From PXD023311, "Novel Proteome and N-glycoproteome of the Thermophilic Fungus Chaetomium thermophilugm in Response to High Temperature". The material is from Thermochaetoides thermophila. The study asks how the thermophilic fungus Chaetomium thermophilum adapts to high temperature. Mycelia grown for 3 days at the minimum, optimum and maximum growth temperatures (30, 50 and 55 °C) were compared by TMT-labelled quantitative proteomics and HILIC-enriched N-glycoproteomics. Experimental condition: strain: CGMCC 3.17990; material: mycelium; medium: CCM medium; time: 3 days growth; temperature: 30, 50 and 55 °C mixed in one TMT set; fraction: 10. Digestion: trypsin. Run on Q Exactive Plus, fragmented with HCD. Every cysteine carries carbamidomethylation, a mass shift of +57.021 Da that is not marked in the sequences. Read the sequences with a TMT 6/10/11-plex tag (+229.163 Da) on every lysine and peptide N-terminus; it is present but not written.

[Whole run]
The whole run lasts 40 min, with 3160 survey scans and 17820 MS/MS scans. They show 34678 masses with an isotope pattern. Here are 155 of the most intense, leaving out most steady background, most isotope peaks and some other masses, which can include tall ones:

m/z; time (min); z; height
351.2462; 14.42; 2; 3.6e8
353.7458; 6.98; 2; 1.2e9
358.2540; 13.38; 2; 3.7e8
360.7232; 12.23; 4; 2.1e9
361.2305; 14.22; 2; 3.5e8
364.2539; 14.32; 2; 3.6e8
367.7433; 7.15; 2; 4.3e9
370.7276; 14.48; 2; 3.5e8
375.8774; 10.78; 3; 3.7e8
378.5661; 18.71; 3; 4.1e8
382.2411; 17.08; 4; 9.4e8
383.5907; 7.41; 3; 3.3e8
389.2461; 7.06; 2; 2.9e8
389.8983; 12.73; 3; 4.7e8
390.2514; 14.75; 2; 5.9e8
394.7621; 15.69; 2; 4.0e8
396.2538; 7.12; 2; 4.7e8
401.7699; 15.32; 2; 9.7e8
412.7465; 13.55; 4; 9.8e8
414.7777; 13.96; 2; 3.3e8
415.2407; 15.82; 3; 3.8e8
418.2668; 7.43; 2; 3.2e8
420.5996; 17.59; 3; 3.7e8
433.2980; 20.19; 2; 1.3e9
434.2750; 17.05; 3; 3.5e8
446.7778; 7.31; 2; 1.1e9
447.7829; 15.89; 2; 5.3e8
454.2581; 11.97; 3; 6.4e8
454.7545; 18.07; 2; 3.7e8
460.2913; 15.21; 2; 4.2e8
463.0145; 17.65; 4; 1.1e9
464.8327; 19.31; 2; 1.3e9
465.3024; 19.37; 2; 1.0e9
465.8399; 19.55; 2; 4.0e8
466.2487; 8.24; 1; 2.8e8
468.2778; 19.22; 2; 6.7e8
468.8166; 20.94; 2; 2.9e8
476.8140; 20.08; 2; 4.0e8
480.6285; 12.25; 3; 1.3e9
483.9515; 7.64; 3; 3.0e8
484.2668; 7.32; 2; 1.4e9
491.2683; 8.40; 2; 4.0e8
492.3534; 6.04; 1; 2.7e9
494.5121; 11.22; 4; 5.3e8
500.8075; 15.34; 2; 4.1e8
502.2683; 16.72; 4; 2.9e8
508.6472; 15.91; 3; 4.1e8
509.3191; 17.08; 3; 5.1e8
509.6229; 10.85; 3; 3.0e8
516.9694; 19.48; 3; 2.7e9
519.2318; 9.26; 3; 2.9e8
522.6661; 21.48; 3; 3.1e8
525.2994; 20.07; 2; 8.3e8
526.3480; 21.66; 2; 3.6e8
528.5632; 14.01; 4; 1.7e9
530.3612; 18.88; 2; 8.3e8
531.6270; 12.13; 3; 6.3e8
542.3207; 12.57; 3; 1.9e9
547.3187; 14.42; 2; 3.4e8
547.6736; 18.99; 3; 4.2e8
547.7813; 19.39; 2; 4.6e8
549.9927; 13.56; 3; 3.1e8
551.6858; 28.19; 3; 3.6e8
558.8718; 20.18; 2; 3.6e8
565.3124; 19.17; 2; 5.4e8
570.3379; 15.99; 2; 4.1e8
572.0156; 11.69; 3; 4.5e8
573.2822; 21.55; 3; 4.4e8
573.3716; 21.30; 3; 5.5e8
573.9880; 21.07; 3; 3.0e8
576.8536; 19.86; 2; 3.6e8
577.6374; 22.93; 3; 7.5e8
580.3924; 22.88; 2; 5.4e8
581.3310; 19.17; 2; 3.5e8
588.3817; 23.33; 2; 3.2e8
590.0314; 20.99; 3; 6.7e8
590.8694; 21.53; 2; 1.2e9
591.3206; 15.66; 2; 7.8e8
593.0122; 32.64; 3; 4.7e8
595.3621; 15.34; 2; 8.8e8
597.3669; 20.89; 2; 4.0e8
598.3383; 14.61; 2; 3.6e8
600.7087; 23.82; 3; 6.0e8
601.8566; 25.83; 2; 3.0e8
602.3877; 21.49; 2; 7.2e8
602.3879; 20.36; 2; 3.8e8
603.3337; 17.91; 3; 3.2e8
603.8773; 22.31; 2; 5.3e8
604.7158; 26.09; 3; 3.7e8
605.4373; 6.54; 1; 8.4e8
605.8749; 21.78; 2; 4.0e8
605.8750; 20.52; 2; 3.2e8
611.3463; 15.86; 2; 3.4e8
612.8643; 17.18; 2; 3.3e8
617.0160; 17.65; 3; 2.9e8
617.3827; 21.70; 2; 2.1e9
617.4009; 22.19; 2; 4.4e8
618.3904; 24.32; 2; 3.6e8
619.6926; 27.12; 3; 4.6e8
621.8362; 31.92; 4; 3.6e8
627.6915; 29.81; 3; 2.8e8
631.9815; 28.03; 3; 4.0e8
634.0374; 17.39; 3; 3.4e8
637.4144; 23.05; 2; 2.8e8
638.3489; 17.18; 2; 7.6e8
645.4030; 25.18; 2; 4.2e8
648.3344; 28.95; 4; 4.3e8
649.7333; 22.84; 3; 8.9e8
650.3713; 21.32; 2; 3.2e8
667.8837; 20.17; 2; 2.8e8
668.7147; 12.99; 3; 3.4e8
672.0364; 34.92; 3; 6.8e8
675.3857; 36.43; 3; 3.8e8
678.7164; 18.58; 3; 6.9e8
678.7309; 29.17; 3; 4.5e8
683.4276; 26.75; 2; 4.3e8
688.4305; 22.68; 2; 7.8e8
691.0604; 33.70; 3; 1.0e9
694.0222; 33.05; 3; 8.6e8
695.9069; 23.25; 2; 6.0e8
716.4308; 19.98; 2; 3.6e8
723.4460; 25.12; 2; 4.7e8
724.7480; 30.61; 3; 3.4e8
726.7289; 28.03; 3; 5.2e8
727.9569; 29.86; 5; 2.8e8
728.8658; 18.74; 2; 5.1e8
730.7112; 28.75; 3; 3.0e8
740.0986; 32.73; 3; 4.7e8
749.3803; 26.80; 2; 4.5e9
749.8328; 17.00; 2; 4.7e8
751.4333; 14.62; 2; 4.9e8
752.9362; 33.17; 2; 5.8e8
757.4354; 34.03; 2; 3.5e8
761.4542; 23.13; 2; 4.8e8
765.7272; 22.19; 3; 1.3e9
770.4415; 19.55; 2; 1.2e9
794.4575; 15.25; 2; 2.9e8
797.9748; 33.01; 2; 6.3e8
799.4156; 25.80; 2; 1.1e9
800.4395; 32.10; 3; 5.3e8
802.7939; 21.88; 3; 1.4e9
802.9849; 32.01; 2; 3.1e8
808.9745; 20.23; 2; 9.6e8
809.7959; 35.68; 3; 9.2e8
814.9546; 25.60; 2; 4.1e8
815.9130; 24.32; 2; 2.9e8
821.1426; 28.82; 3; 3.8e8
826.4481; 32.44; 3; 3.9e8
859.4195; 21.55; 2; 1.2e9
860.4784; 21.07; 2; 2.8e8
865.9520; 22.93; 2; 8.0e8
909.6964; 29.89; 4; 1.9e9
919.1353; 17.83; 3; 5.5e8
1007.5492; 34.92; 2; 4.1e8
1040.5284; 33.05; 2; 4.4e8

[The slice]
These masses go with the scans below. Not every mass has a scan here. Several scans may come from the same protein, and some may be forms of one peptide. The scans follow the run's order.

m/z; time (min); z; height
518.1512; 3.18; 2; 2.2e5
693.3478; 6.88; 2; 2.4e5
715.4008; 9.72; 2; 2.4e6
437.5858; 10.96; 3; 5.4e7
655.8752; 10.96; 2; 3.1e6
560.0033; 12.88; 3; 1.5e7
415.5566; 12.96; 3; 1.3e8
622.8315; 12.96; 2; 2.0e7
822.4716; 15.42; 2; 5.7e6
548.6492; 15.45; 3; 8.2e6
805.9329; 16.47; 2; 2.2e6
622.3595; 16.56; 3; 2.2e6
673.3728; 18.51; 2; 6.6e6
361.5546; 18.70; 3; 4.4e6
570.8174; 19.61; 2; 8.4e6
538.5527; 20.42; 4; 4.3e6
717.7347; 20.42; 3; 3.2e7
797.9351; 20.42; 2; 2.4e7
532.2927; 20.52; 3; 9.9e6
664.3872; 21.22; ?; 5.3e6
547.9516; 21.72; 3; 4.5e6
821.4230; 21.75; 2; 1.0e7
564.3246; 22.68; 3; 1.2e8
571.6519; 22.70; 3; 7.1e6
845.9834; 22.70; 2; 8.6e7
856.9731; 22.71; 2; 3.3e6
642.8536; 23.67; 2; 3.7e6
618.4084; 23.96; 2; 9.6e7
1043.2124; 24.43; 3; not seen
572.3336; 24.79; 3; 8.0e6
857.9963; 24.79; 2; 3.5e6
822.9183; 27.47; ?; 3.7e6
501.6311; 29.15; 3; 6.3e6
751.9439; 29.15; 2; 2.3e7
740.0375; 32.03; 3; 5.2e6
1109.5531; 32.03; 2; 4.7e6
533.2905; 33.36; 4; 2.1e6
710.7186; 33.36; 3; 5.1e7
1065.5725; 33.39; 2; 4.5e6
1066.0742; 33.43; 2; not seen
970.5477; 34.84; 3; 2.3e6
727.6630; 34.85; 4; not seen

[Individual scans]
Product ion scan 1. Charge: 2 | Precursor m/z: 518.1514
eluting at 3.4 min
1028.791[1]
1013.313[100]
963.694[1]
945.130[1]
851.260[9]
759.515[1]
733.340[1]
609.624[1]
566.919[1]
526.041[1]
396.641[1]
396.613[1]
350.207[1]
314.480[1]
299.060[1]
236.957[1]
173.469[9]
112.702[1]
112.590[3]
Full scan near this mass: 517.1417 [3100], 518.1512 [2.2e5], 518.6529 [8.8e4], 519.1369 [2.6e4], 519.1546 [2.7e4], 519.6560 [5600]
Labelled peaks: no assignments
What it could be: none found

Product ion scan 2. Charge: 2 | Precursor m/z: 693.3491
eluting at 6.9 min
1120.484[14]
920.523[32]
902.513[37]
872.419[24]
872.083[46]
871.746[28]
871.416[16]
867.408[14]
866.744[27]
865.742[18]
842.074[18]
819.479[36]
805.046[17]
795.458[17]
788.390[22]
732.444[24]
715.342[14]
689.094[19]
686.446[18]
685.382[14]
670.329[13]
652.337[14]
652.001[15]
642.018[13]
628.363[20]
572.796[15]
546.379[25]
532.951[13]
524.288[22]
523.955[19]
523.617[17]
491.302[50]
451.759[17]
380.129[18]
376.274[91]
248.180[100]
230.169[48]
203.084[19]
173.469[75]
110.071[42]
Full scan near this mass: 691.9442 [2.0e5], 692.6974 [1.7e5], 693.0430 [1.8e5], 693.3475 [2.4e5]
Labelled peaks: no assignments
What it could be: no peptide assigned

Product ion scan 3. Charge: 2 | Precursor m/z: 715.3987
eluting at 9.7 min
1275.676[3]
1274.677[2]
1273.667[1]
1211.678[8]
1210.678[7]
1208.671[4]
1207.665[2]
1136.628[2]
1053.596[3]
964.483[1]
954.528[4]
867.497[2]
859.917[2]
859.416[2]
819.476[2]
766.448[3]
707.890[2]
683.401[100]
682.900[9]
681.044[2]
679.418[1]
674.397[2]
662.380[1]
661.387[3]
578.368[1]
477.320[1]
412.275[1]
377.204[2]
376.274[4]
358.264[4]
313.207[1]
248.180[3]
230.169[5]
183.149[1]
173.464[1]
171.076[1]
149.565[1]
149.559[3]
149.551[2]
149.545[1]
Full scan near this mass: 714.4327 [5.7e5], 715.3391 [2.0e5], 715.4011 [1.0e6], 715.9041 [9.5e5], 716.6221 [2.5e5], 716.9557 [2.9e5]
Labelled peaks: precursor-CH4SO(2+) 683.40, whole tag 230.17, y1 376.27, y7 954.53, y1-H2O 358.26, y8 1053.60, y5 766.45, y6 867.50, b1 377.20, y2 477.32, b2-CH4SO 412.28, y3 578.37, y4 679.42
What it could be: {"M[Oxidation]VSTSTTTK": "highly likely, 90%"}

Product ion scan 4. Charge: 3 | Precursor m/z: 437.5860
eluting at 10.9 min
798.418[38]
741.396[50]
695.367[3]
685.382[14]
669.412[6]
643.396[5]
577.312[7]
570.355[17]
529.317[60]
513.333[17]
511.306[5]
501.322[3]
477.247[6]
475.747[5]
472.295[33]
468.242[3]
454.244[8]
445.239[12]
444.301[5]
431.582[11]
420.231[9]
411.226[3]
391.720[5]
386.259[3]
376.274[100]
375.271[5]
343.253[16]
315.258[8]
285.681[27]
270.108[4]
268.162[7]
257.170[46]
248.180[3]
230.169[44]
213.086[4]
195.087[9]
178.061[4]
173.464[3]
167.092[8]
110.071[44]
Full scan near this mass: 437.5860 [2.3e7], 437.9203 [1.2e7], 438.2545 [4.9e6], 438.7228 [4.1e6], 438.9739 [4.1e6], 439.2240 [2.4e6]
Labelled peaks: y1 376.27, b3 529.32, b5 741.40, y2(2+) 257.17, whole tag 230.17, immonium H 110.07, b6 798.42, b2 472.30, y3(2+) 285.68, y3 570.36, y2 513.33, b1 343.25, y4 685.38, precursor-H2O(3+) 431.58, y6(2+) 420.23, int. GH 195.09, int. GH-CO 167.09, a1 315.26, a2 444.30, y7-H2O(2+) 475.75, y5(2+) 391.72, b3-H2O 511.31, int. GPD 270.11, int. PD 213.09, b7(2+) 468.24, y6-H2O(2+) 411.23, a3 501.32
What it could be: {"LEGPDGHK": "almost certain, 99%"}

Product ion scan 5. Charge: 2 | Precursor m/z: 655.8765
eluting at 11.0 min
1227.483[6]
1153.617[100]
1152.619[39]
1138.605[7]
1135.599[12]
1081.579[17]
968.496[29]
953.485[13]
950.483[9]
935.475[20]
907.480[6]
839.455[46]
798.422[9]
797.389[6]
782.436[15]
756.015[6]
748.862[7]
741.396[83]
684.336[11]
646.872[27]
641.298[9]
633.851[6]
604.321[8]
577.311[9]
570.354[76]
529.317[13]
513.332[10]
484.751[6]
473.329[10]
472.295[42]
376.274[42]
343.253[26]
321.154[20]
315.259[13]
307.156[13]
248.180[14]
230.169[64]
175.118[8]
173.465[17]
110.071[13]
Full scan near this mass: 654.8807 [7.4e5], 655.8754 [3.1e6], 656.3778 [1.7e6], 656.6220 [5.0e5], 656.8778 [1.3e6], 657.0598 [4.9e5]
Same neutral mass as scan 4, at another charge and at about the same time. Shared peaks include scan 4's b1, b2, b3, b5, b6, y1, y2 and y3.
Labelled peaks: b5 741.40, y3 570.35, whole tag 230.17, y6 839.46, b2 472.30, y1 376.27, y7 968.50, precursor-H2O(2+) 646.87, b1 343.25, b7 935.48, y5 782.44, immonium H 110.07, a1 315.26, b3 529.32, y2 513.33, y7-H2O 950.48, b6 798.42, a7 907.48, y7(2+) 484.75
What it could be: {"LEGPDGHK": "almost certain, 99%"}

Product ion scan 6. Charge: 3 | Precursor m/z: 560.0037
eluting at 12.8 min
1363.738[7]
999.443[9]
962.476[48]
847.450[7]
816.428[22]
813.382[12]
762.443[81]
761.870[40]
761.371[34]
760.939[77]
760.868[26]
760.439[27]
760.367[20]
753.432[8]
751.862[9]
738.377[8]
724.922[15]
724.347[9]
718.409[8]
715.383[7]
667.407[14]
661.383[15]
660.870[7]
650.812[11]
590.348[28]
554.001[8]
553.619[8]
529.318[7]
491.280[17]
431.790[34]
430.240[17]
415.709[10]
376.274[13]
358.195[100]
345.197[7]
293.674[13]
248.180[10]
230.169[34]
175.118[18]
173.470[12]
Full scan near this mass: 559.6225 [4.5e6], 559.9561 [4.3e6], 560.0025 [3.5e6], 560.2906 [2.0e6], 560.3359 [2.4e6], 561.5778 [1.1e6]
Labelled peaks: y3(2+) 431.79, whole tag 230.17, b6 816.43, y8(2+) 667.41, y1 376.27, precursor-H2O(3+) 554.00, b3 529.32, b1 345.20
What it could be: {"DALATDEKK": "highly likely, 90%"}
Another precursor seems to contribute: FGGVAGEDERGPTR (3+), giving y1 175.12, y4 430.24, b3 491.28, b4 590.35, b5 661.38, y6 715.38, b6 718.41, b7 847.45, b8 962.48

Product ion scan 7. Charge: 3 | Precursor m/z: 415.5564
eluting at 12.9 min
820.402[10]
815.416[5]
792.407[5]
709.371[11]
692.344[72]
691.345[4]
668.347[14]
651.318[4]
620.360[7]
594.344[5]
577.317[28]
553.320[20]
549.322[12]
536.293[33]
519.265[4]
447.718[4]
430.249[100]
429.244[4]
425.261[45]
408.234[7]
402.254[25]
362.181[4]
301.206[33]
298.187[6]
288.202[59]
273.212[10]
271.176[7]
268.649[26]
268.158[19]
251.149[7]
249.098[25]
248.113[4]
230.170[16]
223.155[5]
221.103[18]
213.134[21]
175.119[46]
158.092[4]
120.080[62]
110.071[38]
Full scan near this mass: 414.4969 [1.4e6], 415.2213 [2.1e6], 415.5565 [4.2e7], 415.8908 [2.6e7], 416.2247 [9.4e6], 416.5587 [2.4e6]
Labelled peaks: b2 430.25, b4 692.34, immonium F 120.08, y2 288.20, y1 175.12, y3 425.26, immonium H 110.07, b1 301.21, y4-NH3 536.29, b3 577.32, y4-NH3(2+) 268.65, a2 402.25, y3(2+) 213.13, y4 553.32, whole tag 230.17, y5 668.35, a3 549.32, a1 273.21, b5 820.40, y2-NH3 271.18, int. HL 251.15, y3-NH3 408.23, a5 792.41, int. HL-CO 223.16, y6 815.42, y1-NH3 158.09, y5-NH3 651.32
What it could be: {"AEFDQHLR": "almost certain, 99%"}

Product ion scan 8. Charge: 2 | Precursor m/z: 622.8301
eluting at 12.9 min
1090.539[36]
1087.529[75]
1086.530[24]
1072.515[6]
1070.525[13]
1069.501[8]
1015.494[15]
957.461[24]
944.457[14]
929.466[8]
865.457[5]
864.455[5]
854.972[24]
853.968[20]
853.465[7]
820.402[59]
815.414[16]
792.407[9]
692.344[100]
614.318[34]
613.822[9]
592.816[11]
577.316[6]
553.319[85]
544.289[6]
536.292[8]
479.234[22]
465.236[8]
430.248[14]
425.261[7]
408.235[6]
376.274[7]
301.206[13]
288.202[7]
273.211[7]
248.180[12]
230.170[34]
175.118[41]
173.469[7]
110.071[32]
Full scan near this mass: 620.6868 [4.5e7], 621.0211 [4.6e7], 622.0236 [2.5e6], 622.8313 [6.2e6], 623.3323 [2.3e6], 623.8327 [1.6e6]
Same neutral mass as scan 7, in a different charge state and at about the same time. The peaks in common include that scan's b3, b4, b5, y1, y2, y3, y4 and y6.
Labelled peaks: b4 692.34, y4 553.32, b5 820.40, y1 175.12, whole tag 230.17, precursor-NH3(2+) 614.32, immonium H 110.07, b6 957.46, b6(2+) 479.23, y6 815.41, b2 430.25, y7 944.46, b1 301.21, precursor-H2O(2+) 613.82, a5 792.41, a6 929.47, y4-NH3 536.29, y2 288.20, a1 273.21, y3 425.26, b3 577.32, y3-NH3 408.24
What it could be: {"AEFDQHLR": "almost certain, 99%"}

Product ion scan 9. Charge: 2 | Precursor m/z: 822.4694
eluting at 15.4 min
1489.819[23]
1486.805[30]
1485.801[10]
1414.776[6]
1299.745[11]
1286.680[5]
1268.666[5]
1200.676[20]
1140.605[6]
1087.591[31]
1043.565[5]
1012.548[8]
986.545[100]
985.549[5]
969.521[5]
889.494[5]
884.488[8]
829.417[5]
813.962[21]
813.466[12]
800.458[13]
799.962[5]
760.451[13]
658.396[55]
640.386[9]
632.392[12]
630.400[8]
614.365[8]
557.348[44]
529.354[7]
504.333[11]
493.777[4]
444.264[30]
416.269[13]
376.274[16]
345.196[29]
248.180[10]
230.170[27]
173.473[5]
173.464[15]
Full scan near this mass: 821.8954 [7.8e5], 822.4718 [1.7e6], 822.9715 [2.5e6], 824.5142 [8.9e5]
Labelled peaks: y6 986.55, b4 658.40, b3 557.35, y7 1087.59, b2 444.26, b1 345.20, whole tag 230.17, precursor-NH3(2+) 813.96, y8 1200.68, y1 376.27, a2 416.27, y4 760.45, precursor-H2O(2+) 813.47, y3 632.39, y9 1299.75, y2 504.33, b4-H2O 640.39, b6 884.49, a4 630.40, b7 1012.55, a3 529.35, b8 1140.61, y6-NH3 969.52, b9 1268.67, y5 889.49, y6(2+) 493.78
What it could be: {"DVLTPEQQQK": "almost certain, 99%"}

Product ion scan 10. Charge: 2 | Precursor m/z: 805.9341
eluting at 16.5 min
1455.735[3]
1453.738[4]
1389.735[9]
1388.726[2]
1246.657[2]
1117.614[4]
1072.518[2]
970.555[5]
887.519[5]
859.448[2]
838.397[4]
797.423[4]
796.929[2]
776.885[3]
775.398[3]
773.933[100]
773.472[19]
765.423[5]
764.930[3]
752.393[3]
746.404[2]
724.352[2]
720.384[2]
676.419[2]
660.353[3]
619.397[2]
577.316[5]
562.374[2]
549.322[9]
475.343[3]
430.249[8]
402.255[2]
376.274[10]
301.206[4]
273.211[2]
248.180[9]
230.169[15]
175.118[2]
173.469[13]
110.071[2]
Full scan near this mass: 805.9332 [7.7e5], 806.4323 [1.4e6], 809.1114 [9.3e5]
Labelled peaks: precursor-CH4SO(2+) 773.93, y6 773.47, whole tag 230.17, y1 376.27, a3 549.32, b2 430.25, b3 577.32, y7 887.52, y8-CH4SO 970.56, precursor-NH3(2+) 797.42, b5 838.40, b1 301.21, y9-CH4SO 1117.61, b4-CH4SO 660.35, y2 475.34, y10-CH4SO 1246.66, a1 273.21, b4 724.35, y5 676.42, b9-CH4SO 1072.52, precursor-H2O(2+) 796.93, a2 402.26, y4 619.40, y3 562.37
What it could be: {"AEFM[Oxidation]NPGGSVK": "almost certain, 99%"}

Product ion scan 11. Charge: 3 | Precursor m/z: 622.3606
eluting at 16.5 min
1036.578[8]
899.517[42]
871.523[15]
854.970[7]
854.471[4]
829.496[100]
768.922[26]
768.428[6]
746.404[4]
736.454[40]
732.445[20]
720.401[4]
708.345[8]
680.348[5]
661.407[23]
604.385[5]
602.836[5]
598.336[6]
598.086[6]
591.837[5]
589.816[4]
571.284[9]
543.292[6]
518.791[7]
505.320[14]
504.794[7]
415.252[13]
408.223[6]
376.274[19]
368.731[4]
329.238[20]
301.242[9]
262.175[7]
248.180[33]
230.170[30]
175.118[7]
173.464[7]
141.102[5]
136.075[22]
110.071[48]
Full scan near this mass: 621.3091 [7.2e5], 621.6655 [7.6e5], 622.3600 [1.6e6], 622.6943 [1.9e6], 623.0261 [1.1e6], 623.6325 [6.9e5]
Labelled peaks: y6 829.50, immonium H 110.07, b6 899.52, b5 736.45, whole tag 230.17, y12(2+) 768.92, y4 661.41, immonium Y 136.08, y5 732.45, b1 329.24, y1 376.27, a6 871.52, y2 505.32, y6(2+) 415.25, int. PPVNY 571.28, a1 301.24, int. PPVNYH 708.35, b7 1036.58, b7(2+) 518.79, int. PPVN 408.22, b9(2+) 602.84, y3 604.39, y11(2+) 720.40
What it could be: {"VPPVNYHPAGVEK": "almost certain, 99%"}

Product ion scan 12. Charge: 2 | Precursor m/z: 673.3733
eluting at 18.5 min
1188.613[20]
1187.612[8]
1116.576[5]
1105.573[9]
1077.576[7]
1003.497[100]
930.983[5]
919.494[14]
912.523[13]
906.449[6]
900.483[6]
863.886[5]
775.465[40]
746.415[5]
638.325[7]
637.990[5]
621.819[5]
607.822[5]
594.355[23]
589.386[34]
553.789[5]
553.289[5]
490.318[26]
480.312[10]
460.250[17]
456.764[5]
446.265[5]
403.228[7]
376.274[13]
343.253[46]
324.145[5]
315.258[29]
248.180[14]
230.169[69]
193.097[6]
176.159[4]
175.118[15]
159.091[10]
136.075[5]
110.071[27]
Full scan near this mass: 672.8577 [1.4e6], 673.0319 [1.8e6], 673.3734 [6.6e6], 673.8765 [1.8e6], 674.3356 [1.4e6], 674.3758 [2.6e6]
Labelled peaks: y9 1003.50, whole tag 230.17, b1 343.25, a1 315.26, y1 175.12, y8 906.45, b6 900.48, y7 746.42
What it could be: {"IPCVSNVTAR": "almost certain, 99%"}

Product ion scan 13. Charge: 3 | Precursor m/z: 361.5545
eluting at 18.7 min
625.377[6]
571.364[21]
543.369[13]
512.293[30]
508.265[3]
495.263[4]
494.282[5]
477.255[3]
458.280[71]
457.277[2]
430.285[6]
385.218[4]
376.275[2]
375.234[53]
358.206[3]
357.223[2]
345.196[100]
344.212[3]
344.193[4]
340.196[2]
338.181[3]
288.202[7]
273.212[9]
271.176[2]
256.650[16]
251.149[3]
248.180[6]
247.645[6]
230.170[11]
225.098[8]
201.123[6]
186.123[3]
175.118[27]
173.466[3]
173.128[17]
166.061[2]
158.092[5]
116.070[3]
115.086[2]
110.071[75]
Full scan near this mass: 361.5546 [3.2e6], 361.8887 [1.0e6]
Labelled peaks: no assignments
What it could be: unknown

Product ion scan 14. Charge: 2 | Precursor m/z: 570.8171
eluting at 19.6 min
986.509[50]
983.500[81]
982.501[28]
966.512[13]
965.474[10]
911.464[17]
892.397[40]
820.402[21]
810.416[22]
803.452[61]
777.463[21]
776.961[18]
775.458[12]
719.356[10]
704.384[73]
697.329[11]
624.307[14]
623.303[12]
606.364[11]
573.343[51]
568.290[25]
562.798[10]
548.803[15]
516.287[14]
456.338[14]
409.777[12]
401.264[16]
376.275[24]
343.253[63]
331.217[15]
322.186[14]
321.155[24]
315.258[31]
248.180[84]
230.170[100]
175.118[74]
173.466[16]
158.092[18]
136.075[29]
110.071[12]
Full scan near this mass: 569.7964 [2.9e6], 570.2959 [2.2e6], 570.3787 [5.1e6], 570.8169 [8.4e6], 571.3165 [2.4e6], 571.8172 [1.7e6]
Labelled peaks: whole tag 230.17, y1 175.12, b4 704.38, b5 803.45, b3 573.34, immonium Y 136.08, y4 568.29, y2-NH3 321.16, y6 810.42, y1-NH3 158.09, b1 331.22, b6 966.51, a5 775.46, y5 697.33
What it could be: {"TIEMVYR": "almost certain, 99%"}

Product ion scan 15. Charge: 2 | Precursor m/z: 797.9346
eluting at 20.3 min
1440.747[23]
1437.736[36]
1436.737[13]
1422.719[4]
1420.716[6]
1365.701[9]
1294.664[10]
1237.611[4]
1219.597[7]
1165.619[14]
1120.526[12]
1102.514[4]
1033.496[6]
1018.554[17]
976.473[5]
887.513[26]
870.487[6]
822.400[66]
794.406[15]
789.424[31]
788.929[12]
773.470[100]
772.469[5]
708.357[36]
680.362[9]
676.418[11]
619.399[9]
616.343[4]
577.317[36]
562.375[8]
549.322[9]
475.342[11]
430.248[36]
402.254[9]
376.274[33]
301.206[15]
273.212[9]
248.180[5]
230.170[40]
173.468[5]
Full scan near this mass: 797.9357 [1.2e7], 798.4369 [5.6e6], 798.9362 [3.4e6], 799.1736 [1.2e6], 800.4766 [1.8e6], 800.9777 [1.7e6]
Compared with scan 10, this peptide measures about 16.00 Da lighter. Recurring here: that scan's b3, y1, y2, y3, y4, y5, y6 and y7. Moved by the same mass: that scan's b4 to 708.36, b5 to 822.40.
Labelled peaks: y6 773.47, b5 822.40, whole tag 230.17, b4 708.36, b2 430.25, b3 577.32, y1 376.27, precursor-NH3(2+) 789.42, y7 887.51, y8 1018.55, b1 301.21, a5 794.41, y9 1165.62, b9 1120.53, precursor-H2O(2+) 788.93, y5 676.42, y2 475.34, y10 1294.66, y4 619.40, a2 402.25, a3 549.32, a4 680.36, a1 273.21, y3 562.38, b10 1219.60, b8 1033.50, y7-NH3 870.49, b7 976.47, b9-H2O 1102.51
What it could be: {"AEFMNPGGSVK": "almost certain, 99%"}

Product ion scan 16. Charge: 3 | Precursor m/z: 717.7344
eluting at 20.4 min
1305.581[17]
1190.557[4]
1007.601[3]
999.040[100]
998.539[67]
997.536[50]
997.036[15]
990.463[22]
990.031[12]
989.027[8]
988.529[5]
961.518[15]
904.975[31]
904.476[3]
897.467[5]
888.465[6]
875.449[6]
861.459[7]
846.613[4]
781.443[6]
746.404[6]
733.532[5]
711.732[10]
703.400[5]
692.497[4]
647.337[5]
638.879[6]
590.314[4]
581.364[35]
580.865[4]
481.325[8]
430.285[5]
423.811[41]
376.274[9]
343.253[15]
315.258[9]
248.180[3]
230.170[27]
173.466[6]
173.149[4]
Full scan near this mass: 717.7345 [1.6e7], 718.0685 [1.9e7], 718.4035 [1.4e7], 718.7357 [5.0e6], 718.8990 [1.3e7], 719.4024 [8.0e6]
Labelled peaks: y3(2+) 423.81, y6(2+) 581.36, y12(2+) 904.98, whole tag 230.17, b10 1305.58, b1 343.25, precursor-H2O(3+) 711.73, y1 376.27, a1 315.26, y4(2+) 481.33, y11(2+) 861.46, b12(2+) 888.47, y7(2+) 638.88, b6 875.45, b5 746.40, y10(2+) 781.44, b2 430.29, y8(2+) 703.40, b4 647.34, y2 733.53, b9 1190.56, y3 846.61, b3 590.31
What it could be: {"ISCGVEDAEDLKK": "almost certain, 99%"}

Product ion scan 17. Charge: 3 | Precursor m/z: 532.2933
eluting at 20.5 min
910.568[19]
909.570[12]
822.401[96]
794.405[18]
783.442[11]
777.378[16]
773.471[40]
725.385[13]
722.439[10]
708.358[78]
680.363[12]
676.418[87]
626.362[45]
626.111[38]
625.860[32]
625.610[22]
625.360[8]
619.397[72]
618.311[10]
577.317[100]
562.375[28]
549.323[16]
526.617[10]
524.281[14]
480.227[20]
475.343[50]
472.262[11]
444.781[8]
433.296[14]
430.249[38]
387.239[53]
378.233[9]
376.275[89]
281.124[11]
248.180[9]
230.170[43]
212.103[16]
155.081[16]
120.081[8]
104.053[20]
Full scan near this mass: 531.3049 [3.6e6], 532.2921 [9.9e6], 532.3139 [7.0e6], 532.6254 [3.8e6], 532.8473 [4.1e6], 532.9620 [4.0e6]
Same neutral mass as scan 15, in a different charge state and at about the same time. Recurring here: that scan's b4, b5, y1, y2, y3, y4, y5 and y6.
Labelled peaks: b3 577.32, b5 822.40, y1 376.28, y5 676.42, b4 708.36, y4 619.40, y6(2+) 387.24, y2 475.34, whole tag 230.17, y6 773.47, b2 430.25, y3 562.38, immonium M 104.05, a5 794.41, int. NP 212.10, a3 549.32, int. PG 155.08, a4 680.36, precursor-NH3(3+) 526.62, y6-H2O(2+) 378.23, immonium F 120.08
What it could be: {"AEFMNPGGSVK": "almost certain, 99%"}

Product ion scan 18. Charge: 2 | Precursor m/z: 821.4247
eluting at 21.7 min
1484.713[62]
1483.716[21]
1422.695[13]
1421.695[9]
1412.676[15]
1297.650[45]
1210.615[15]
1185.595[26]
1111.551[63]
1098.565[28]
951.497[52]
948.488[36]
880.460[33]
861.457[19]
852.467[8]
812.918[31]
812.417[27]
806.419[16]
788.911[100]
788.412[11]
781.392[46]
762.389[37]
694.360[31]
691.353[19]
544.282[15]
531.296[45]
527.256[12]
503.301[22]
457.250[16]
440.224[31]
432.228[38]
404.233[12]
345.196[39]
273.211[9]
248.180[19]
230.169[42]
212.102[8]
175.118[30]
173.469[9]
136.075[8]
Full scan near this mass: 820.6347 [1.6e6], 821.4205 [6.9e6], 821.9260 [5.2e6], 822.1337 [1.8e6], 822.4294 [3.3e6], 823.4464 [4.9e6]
Labelled peaks: y10 1111.55, b7 951.50, b5 781.39, b3 531.30, y12 1297.65, whole tag 230.17, b1 345.20, b2 432.23, y7 762.39, y9 948.49, b6 880.46, y4-NH3 440.22, precursor-NH3(2+) 812.92, b4 694.36, y1 175.12, b8 1098.57, precursor-H2O(2+) 812.42, b9 1185.60, a3 503.30, y6 691.35, y8 861.46, y4 457.25, y11 1210.62, y5 544.28, y5-NH3 527.26, a2 404.23, a6 852.47, int. PN 212.10, immonium Y 136.08
What it could be: {"DSVYSVAFSPNAR": "almost certain, 99%"}

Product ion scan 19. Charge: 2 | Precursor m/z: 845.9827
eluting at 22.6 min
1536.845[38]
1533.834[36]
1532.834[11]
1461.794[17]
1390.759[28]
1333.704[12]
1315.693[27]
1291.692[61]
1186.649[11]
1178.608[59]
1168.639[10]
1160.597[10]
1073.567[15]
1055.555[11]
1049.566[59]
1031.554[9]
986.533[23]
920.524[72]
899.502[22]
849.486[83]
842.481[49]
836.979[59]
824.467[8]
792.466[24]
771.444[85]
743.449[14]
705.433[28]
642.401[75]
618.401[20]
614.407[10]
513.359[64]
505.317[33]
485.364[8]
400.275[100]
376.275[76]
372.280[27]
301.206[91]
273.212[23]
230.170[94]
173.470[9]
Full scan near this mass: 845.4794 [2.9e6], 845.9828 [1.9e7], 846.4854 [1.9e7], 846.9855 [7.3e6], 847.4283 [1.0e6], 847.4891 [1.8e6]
Labelled peaks: b2 400.28, whole tag 230.17, b1 301.21, b5 771.44, y6 849.49, y1 376.28, b4 642.40, y7 920.52, b3 513.36, y10 1291.69, y8 1049.57, precursor-H2O(2+) 836.98, y9 1178.61, b6 842.48, y2 505.32, y11 1390.76, y4 705.43, a2 372.28, b11 1315.69, y5 792.47, a1 273.21, b8 986.53, b7 899.50, y3 618.40, b9 1073.57, a5 743.45, b9-H2O 1055.56, b10 1186.65, b10-H2O 1168.64, y9-H2O 1160.60, a4 614.41, y8-H2O 1031.55, b6-H2O 824.47, a3 485.36
What it could be: {"AVLEEAGSSLEK": "almost certain, 99%"}

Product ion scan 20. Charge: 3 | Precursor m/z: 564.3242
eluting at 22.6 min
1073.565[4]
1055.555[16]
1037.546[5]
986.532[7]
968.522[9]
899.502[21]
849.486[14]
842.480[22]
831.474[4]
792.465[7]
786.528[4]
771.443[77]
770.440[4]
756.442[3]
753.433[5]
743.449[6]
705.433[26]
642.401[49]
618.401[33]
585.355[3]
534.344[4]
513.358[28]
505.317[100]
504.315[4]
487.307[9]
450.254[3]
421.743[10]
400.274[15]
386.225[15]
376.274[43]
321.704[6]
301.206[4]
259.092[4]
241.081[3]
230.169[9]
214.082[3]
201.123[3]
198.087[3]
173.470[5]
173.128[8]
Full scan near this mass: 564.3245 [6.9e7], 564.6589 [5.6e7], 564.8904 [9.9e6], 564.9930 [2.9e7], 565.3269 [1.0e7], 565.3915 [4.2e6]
Same neutral mass as scan 19, at another charge and at about the same time. The peaks in common include scan 19's b8, b9, y1, y2, y3, y4, y5 and y6.
Labelled peaks: y2 505.32, b5 771.44, b4 642.40, y1 376.27, y3 618.40, b3 513.36, y4 705.43, b6 842.48, b7 899.50, b9-H2O 1055.56, b2 400.27, y6 849.49, whole tag 230.17, y2-H2O 487.31, b8-H2O 968.52, int. SL-CO 173.13, y5 792.47, b8 986.53, a5 743.45, b5-H2O 753.43, y6-H2O 831.47, b1 301.21, int. EE 259.09, b9 1073.57, int. SL 201.12, int. EE-H2O 241.08
What it could be: {"AVLEEAGSSLEK": "almost certain, 99%"}

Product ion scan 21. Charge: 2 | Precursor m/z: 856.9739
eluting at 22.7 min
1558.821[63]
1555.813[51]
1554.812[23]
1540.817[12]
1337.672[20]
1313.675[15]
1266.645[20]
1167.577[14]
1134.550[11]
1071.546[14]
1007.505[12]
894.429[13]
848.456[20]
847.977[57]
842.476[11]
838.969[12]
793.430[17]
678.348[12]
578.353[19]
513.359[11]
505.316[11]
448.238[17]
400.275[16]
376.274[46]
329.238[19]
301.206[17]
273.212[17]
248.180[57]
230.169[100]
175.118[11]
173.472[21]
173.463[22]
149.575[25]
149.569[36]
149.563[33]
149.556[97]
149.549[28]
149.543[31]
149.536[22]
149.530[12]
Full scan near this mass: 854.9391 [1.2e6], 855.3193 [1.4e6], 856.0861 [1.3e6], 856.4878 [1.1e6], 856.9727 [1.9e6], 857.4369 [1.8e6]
Relative to scan 19, the neutral mass is about 21.98 Da heavier. Recurring here: that scan's b1, b2, b3, b6 and y1. Shifted by that mass: scan 19's b11 to 1337.67, y8 to 1071.55, y10 to 1313.68.
Labelled peaks: whole tag 230.17, y1 376.27, precursor-NH3(2+) 848.46, b11 1337.67, b1 301.21, a1 273.21, b2 400.28, y10 1313.68, y8 1071.55, b6 842.48, b3 513.36
What it could be: {"AVLEEAGSSLEK with a sodium ion in place of a proton (+21.982 Da) (unlocalised)": "highly likely, 90%"}

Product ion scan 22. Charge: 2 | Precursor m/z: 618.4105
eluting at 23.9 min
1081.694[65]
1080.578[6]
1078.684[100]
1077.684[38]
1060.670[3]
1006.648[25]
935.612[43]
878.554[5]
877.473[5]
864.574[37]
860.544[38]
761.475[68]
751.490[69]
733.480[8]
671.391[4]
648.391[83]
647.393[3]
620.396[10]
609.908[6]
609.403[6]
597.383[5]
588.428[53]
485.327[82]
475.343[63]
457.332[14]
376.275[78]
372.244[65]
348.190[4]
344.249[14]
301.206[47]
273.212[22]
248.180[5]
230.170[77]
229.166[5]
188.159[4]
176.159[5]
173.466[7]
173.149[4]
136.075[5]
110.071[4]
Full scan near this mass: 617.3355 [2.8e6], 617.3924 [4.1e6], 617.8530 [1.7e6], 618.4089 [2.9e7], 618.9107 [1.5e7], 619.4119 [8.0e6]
Labelled peaks: b4 648.39, b3 485.33, y1 376.28, whole tag 230.17, y4 751.49, b5 761.48, b2 372.24, y2 475.34, y3 588.43, b1 301.21, y6 935.61, b6 860.54, y5 864.57, a1 273.21, a2 344.25, a3 457.33, a4 620.40, y4-H2O 733.48, precursor-H2O(2+) iso1 609.91, precursor-H2O(2+) 609.40, immonium Y 136.08, int. ALY 348.19
What it could be: {"AALYIVK": "almost certain, 99%"}

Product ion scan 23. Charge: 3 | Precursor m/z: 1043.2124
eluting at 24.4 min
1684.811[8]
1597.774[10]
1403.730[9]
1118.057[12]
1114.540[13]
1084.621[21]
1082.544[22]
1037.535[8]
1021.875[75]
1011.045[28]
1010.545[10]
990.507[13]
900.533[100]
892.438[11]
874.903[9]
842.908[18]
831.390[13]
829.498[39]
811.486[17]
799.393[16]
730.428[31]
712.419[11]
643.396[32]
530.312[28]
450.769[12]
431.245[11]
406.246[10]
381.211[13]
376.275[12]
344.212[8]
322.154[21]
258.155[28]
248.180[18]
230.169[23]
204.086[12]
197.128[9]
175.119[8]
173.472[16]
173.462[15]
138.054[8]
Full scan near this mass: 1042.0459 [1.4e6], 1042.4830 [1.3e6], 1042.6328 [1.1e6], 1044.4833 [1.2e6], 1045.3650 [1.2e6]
Labelled peaks: b7 900.53, b6 829.50, b4 643.40, b5 730.43, b3 530.31, whole tag 230.17, b9 1084.62, b6-H2O 811.49, int. PSPV 381.21, b2 431.25, b5-H2O 712.42, y1 175.12, b1 344.21
What it could be: {"NSVISVAPSPVVSPTGGYFATGSGDM[Oxidation]RAR selected as M+2": "highly likely, 90%"}

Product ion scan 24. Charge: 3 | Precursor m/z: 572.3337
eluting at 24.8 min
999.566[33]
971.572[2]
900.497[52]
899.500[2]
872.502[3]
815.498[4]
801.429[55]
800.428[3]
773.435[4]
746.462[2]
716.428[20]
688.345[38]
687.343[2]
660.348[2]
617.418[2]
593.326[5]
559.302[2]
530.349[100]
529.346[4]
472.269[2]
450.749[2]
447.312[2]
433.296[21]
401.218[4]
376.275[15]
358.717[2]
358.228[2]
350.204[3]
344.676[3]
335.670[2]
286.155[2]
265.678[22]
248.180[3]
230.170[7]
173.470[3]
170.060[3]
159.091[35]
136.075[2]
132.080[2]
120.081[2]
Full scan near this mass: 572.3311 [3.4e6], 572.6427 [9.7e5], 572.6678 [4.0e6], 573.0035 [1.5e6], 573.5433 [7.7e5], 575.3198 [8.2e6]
Labelled peaks: y3 530.35, b5 801.43, b6 900.50, b4 688.35, immonium W 159.09, b7 999.57, y3(2+) 265.68, y2 433.30, y4 716.43, y1 376.28, whole tag 230.17, a5 773.44, y5 815.50, y4-NH3(2+) 350.20, a6 872.50, b3 559.30, a4 660.35, y4(2+) 358.72, b2 472.27, b1 358.23, a7 971.57, int. VW 286.16
What it could be: {"QNSEIVVWPGK": "almost certain, 99%"}

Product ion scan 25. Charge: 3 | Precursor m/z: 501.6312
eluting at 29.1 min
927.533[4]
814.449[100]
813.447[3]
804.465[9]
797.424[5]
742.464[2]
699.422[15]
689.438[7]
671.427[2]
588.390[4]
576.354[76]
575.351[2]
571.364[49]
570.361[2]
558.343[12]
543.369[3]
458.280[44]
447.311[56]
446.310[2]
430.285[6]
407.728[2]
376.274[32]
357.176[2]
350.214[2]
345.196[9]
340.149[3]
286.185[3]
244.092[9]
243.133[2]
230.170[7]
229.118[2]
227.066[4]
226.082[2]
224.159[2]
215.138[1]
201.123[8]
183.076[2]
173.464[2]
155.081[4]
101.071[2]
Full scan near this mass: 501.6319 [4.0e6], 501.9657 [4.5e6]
Labelled peaks: b5 814.45, y3 576.35, y2 447.31, b3 571.36, b2 458.28, y1 376.27, b4 699.42, y3-H2O 558.34, b1 345.20, int. QD 244.09, y5 804.47, int. DI-CO 201.12, whole tag 230.17, y4 689.44, a2 430.29, b5-NH3 797.42, b6 927.53, a3 543.37, y4-H2O 671.43, int. LQD 357.18, int. IE 243.13, int. DI 229.12, immonium Q 101.07, y2(2+) 224.16, int. IE-CO 215.14
What it could be: {"DILQDIEAK": "almost certain, 99%"}

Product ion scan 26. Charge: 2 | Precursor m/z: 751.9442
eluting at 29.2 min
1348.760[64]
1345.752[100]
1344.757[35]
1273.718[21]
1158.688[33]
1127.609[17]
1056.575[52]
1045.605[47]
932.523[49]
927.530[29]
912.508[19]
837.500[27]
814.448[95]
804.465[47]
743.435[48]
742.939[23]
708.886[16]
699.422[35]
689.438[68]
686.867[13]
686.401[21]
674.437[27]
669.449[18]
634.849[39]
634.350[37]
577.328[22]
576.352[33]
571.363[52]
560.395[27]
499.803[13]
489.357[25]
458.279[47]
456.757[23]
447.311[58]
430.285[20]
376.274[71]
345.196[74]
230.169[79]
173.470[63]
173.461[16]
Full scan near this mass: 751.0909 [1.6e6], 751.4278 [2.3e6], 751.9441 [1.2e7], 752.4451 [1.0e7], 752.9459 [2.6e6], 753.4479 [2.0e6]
The same neutral mass as scan 25, in a different charge state and at about the same time. Shared peaks include scan 25's b4, b5, b6, y1, y2, y3, y4 and y5.
Labelled peaks: b5 814.45, whole tag 230.17, b1 345.20, y1 376.27, y4 689.44, y2 447.31, b3 571.36, b7 1056.58, y6 932.52, precursor-NH3(2+) 743.44, y7 1045.61, b2 458.28, y5 804.47, b4 699.42, y3 576.35, y8 1158.69, b6 927.53, precursor-H2O(2+) 742.94, a2 430.29, b8 1127.61
What it could be: {"DILQDIEAK": "almost certain, 99%"}

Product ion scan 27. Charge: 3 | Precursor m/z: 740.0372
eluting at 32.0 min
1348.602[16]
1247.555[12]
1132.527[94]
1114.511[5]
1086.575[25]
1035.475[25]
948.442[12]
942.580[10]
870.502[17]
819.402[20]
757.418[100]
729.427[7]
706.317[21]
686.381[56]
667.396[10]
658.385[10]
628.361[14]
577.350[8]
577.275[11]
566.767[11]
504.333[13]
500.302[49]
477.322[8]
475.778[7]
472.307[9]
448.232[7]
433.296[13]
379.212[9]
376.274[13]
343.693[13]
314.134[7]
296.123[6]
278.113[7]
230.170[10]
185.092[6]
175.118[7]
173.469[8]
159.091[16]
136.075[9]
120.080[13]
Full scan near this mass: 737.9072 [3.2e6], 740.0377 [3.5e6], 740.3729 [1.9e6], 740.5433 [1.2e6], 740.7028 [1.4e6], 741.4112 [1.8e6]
Labelled peaks: b6 757.42, y9 1132.53, b5 686.38, b4 500.30, b9 1086.58, y8 1035.48, y5 706.32, y6 819.40, b7 870.50, immonium W 159.09, y11 1348.60, y10 1247.56, y7 948.44, y9(2+) 566.77, y4 577.28, a5 658.39, whole tag 230.17, a4 472.31, y1 175.12, a6 729.43, y3 448.23, int. TDP 314.13, int. PS 185.09, int. TDP-H2O 296.12, y9-H2O 1114.51
What it could be: {"GGGVWAITDPSEIEECLR": "almost certain, 99%"}

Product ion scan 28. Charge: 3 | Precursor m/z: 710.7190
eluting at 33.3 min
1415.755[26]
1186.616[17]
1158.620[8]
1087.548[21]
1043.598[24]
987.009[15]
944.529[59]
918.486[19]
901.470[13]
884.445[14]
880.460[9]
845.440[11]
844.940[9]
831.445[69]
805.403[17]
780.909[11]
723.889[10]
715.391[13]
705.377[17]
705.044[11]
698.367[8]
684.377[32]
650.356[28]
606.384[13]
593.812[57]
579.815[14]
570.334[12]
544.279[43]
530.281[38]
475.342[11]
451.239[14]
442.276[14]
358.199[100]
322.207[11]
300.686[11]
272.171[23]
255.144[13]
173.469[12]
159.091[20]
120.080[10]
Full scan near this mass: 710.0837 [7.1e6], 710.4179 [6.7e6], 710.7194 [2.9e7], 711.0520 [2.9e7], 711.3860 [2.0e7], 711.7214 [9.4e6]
Labelled peaks: b4(2+) 358.20, y7 831.45, y8 944.53, b7(2+) 593.81, b6(2+) 544.28, y6 684.38, b8(2+) 650.36, y11 1415.76, y9 1043.60, y2 272.17, b6 1087.55, immonium W 159.09, b7 1186.62, precursor-NH3(3+) iso1 705.38, y4 442.28, b5-NH3 884.45, b5(2+) 451.24, y2-NH3 255.14, b5 901.47, b4 715.39, y5 570.33, b3(2+) 300.69, b11(2+) iso1 845.44, b10(2+) 780.91, precursor-NH3(3+) 705.04, immonium F 120.08, b9(2+) 723.89, b11(2+) 844.94, b12(2+) 880.46, b4-NH3 698.37, a7 1158.62
What it could be: {"VRDDWWVIFNQAVPR": "almost certain, 99%"}

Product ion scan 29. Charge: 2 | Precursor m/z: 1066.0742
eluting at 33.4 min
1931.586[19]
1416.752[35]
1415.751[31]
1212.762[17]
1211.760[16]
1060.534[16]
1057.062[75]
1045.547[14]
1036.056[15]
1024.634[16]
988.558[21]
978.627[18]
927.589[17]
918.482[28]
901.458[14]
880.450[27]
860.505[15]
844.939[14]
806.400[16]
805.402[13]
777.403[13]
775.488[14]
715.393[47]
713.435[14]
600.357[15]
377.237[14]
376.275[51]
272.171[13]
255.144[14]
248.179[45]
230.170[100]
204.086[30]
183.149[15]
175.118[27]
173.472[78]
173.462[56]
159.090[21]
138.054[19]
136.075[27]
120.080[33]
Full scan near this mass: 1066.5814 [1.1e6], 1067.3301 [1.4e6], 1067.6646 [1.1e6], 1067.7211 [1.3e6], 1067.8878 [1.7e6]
Labelled peaks: whole tag 230.17, precursor-NH3(2+) 1057.06, b4 715.39, y11 iso1 1416.75, immonium F 120.08, y11 1415.75, y1 175.12, b12(2+) 880.45, immonium W 159.09, b3 600.36, y2-NH3 255.14, b11(2+) 844.94, b5 901.46, y2 272.17
What it could be: {"VRDDWWVIFNQAVPR selected as M+1": "almost certain, 99%"}

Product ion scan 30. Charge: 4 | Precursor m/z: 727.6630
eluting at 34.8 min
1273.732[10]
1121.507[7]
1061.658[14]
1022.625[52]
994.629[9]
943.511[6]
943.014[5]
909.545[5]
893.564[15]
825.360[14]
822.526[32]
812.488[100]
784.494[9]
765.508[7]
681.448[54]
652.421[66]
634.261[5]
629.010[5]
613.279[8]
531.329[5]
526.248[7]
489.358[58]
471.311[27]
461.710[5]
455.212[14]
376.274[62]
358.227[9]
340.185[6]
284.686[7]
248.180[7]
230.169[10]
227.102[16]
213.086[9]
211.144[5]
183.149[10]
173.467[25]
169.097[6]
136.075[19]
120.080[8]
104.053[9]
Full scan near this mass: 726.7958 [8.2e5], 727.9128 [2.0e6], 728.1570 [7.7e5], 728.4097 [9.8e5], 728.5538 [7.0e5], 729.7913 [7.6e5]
Labelled peaks: b5 812.49, y3 652.42, y1 376.27, y2 489.36, b4 681.45, b7 1022.63, y5 822.53, b2 471.31, immonium Y 136.08, int. PE 227.10, y6 893.56, int. PELD 455.21, y8 1061.66, int. LP-CO 183.15, whole tag 230.17, y10 1273.73, b1 358.23, a5 784.49, a7 994.63, int. PD 213.09, immonium M 104.05, int. PELDAS 613.28, y4 765.51, int. PELDA 526.25, int. LPE 340.19, y16(2+) 943.51, int. PA 169.10, int. LP 211.14, y8(2+) 531.33, b6 909.55
What it could be: {"QLPLMPLPELDASPDPAAGLYIK": "almost certain, 99%"}

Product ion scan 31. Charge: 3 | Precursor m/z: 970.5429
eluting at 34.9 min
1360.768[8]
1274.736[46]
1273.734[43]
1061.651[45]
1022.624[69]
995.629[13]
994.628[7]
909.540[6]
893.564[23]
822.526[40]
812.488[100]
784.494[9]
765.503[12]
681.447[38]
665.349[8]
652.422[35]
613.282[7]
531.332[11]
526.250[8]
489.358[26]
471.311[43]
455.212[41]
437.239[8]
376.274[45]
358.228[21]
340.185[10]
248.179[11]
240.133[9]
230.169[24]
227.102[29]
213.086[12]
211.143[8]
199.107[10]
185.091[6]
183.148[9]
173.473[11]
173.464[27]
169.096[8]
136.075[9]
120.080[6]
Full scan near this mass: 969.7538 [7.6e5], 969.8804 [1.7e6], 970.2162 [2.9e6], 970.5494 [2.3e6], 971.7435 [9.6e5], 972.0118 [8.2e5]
Labelled peaks: b5 812.49, b7 1022.62, y10 iso1 1274.74, y8 1061.65, y1 376.27, y10 1273.73, b2 471.31, int. PELD 455.21, y5 822.53, b4 681.45, y3 652.42, int. PE 227.10, y2 489.36, whole tag 230.17, y6 893.56, b1 358.23, a7 iso1 995.63, int. PD 213.09, y4 765.50, y8(2+) 531.33, int. LPE 340.19, int. PE-CO 199.11, a5 784.49, int. LP-CO 183.15, immonium Y 136.08, int. PAA 240.13, int. PELDA 526.25, int. PLPE 437.24, y11 1360.77, int. PA 169.10, int. PLPELD 665.35, int. LP 211.14, a7 994.63, int. PELDAS 613.28, int. SP 185.09, b6 909.54
What it could be: {"QLPLMPLPELDASPDPAAGLYIK selected as M+2": "highly likely, 90%"}

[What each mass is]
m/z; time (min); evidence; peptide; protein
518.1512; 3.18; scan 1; unknown; -
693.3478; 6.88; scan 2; unknown; -
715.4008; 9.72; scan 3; M[Oxidation]VSTSTTTK; Clavaminate synthase-like protein (G0SBW0)
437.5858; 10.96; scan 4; LEGPDGHK; Putative transcriptional repressor protein (G0SHJ3)
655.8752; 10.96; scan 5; LEGPDGHK; Putative transcriptional repressor protein (G0SHJ3)
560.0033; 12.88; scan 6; DALATDEKK; CID domain-containing protein (G0SGW4)
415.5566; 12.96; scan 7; AEFDQHLR; Putative transcriptional repressor protein (G0SHJ3)
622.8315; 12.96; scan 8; AEFDQHLR; Putative transcriptional repressor protein (G0SHJ3)
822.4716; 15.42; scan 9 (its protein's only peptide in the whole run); DVLTPEQQQK; Putative phosphatidylinositol transporter protein (G0SHD5) (rests on one peptide)
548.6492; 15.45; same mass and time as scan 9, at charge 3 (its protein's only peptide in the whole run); DVLTPEQQQK; Putative phosphatidylinositol transporter protein (G0SHD5) (rests on one peptide)
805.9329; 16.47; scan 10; AEFM[Oxidation]NPGGSVK; Cysteine synthase 1 (G0SHG2)
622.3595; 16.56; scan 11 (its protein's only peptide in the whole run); VPPVNYHPAGVEK; Amine oxidase (G0S964) (rests on one peptide)
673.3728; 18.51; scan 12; IPCVSNVTAR; [acyl-carrier-protein] S-malonyltransferase (G0S9A1)
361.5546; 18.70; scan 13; unknown; -
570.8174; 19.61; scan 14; TIEMVYR; Cysteine synthase 1 (G0SHG2)
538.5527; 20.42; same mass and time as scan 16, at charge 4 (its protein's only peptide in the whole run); ISCGVEDAEDLKK; cystathionine gamma-lyase (G0SF78) (rests on one peptide)
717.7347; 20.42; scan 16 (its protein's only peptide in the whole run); ISCGVEDAEDLKK; cystathionine gamma-lyase (G0SF78) (rests on one peptide)
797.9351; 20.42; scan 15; AEFMNPGGSVK; Cysteine synthase 1 (G0SHG2)
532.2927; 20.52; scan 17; AEFMNPGGSVK; Cysteine synthase 1 (G0SHG2)
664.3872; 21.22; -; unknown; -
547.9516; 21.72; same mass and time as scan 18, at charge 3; DSVYSVAFSPNAR; Putative transcriptional repressor protein (G0SHJ3)
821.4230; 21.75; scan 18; DSVYSVAFSPNAR; Putative transcriptional repressor protein (G0SHJ3)
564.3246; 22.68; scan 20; AVLEEAGSSLEK; Uncharacterized protein (G0SET0)
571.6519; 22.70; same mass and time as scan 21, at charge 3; AVLEEAGSSLEK + a sodium ion in place of a proton (+21.982 Da) (site open); Uncharacterized protein (G0SET0)
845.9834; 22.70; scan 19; AVLEEAGSSLEK; Uncharacterized protein (G0SET0)
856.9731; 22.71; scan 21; AVLEEAGSSLEK, carrying a sodium ion in place of a proton (+21.982 Da) at an undetermined site; Uncharacterized protein (G0SET0)
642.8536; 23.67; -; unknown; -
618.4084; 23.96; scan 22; AALYIVK; Cysteine synthase 1 (G0SHG2)
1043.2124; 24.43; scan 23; NSVISVAPSPVVSPTGGYFATGSGDM[Oxidation]RAR selected as M+2; Putative transcriptional repressor protein (G0SHJ3)
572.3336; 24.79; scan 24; QNSEIVVWPGK; [acyl-carrier-protein] S-malonyltransferase (G0S9A1)
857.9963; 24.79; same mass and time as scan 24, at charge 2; QNSEIVVWPGK; [acyl-carrier-protein] S-malonyltransferase (G0S9A1)
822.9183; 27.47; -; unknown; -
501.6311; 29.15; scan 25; DILQDIEAK; CID domain-containing protein (G0SGW4)
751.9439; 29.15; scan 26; DILQDIEAK; CID domain-containing protein (G0SGW4)
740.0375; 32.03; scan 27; GGGVWAITDPSEIEECLR; [acyl-carrier-protein] S-malonyltransferase (G0S9A1)
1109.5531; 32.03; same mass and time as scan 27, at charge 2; GGGVWAITDPSEIEECLR; [acyl-carrier-protein] S-malonyltransferase (G0S9A1)
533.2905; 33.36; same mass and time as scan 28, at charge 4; VRDDWWVIFNQAVPR; Putative transcriptional repressor protein (G0SHJ3)
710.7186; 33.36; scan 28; VRDDWWVIFNQAVPR; Putative transcriptional repressor protein (G0SHJ3)
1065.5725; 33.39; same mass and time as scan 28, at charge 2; VRDDWWVIFNQAVPR; Putative transcriptional repressor protein (G0SHJ3)
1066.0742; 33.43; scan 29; VRDDWWVIFNQAVPR selected as M+1; Putative transcriptional repressor protein (G0SHJ3)
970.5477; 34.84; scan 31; QLPLMPLPELDASPDPAAGLYIK selected as M+2; Clavaminate synthase-like protein (G0SBW0)
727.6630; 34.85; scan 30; QLPLMPLPELDASPDPAAGLYIK; Clavaminate synthase-like protein (G0SBW0)

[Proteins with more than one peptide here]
- Scans 3, 30 and 31: 2 peptides of Clavaminate synthase-like protein (CTHT_0054980, G0SBW0, Chaetomium thermophilum). These scans cover residues 186-194 and 271-293 of its 383 residues.
- Scans 4, 5, 7, 8, 18, 23, 28 and 29: 5 peptides of Putative transcriptional repressor protein (CTHT_0070220, G0SHJ3, Chaetomium thermophilum). These scans cover residues 33-40, 286-300, 481-501 and 585-613 of its 624 residues.
- Scans 6, 25 and 26: 2 peptides of CID domain-containing protein (CTHT_0067800, G0SGW4, Chaetomium thermophilum). These scans cover residues 120-128 and 242-250 of its 425 residues.
- Scans 10, 14, 15, 17 and 22: 3 peptides of Cysteine synthase 1 (CTHT_0069910, G0SHG2, Chaetomium thermophilum). These scans cover residues 68-78, 81-87 and 295-301 of its 375 residues.
- Scans 12, 24 and 27: 3 peptides of [acyl-carrier-protein] S-malonyltransferase (CTHT_0045090, G0S9A1, Chaetomium thermophilum). These scans cover residues 315-335 and 400-417 of its 431 residues.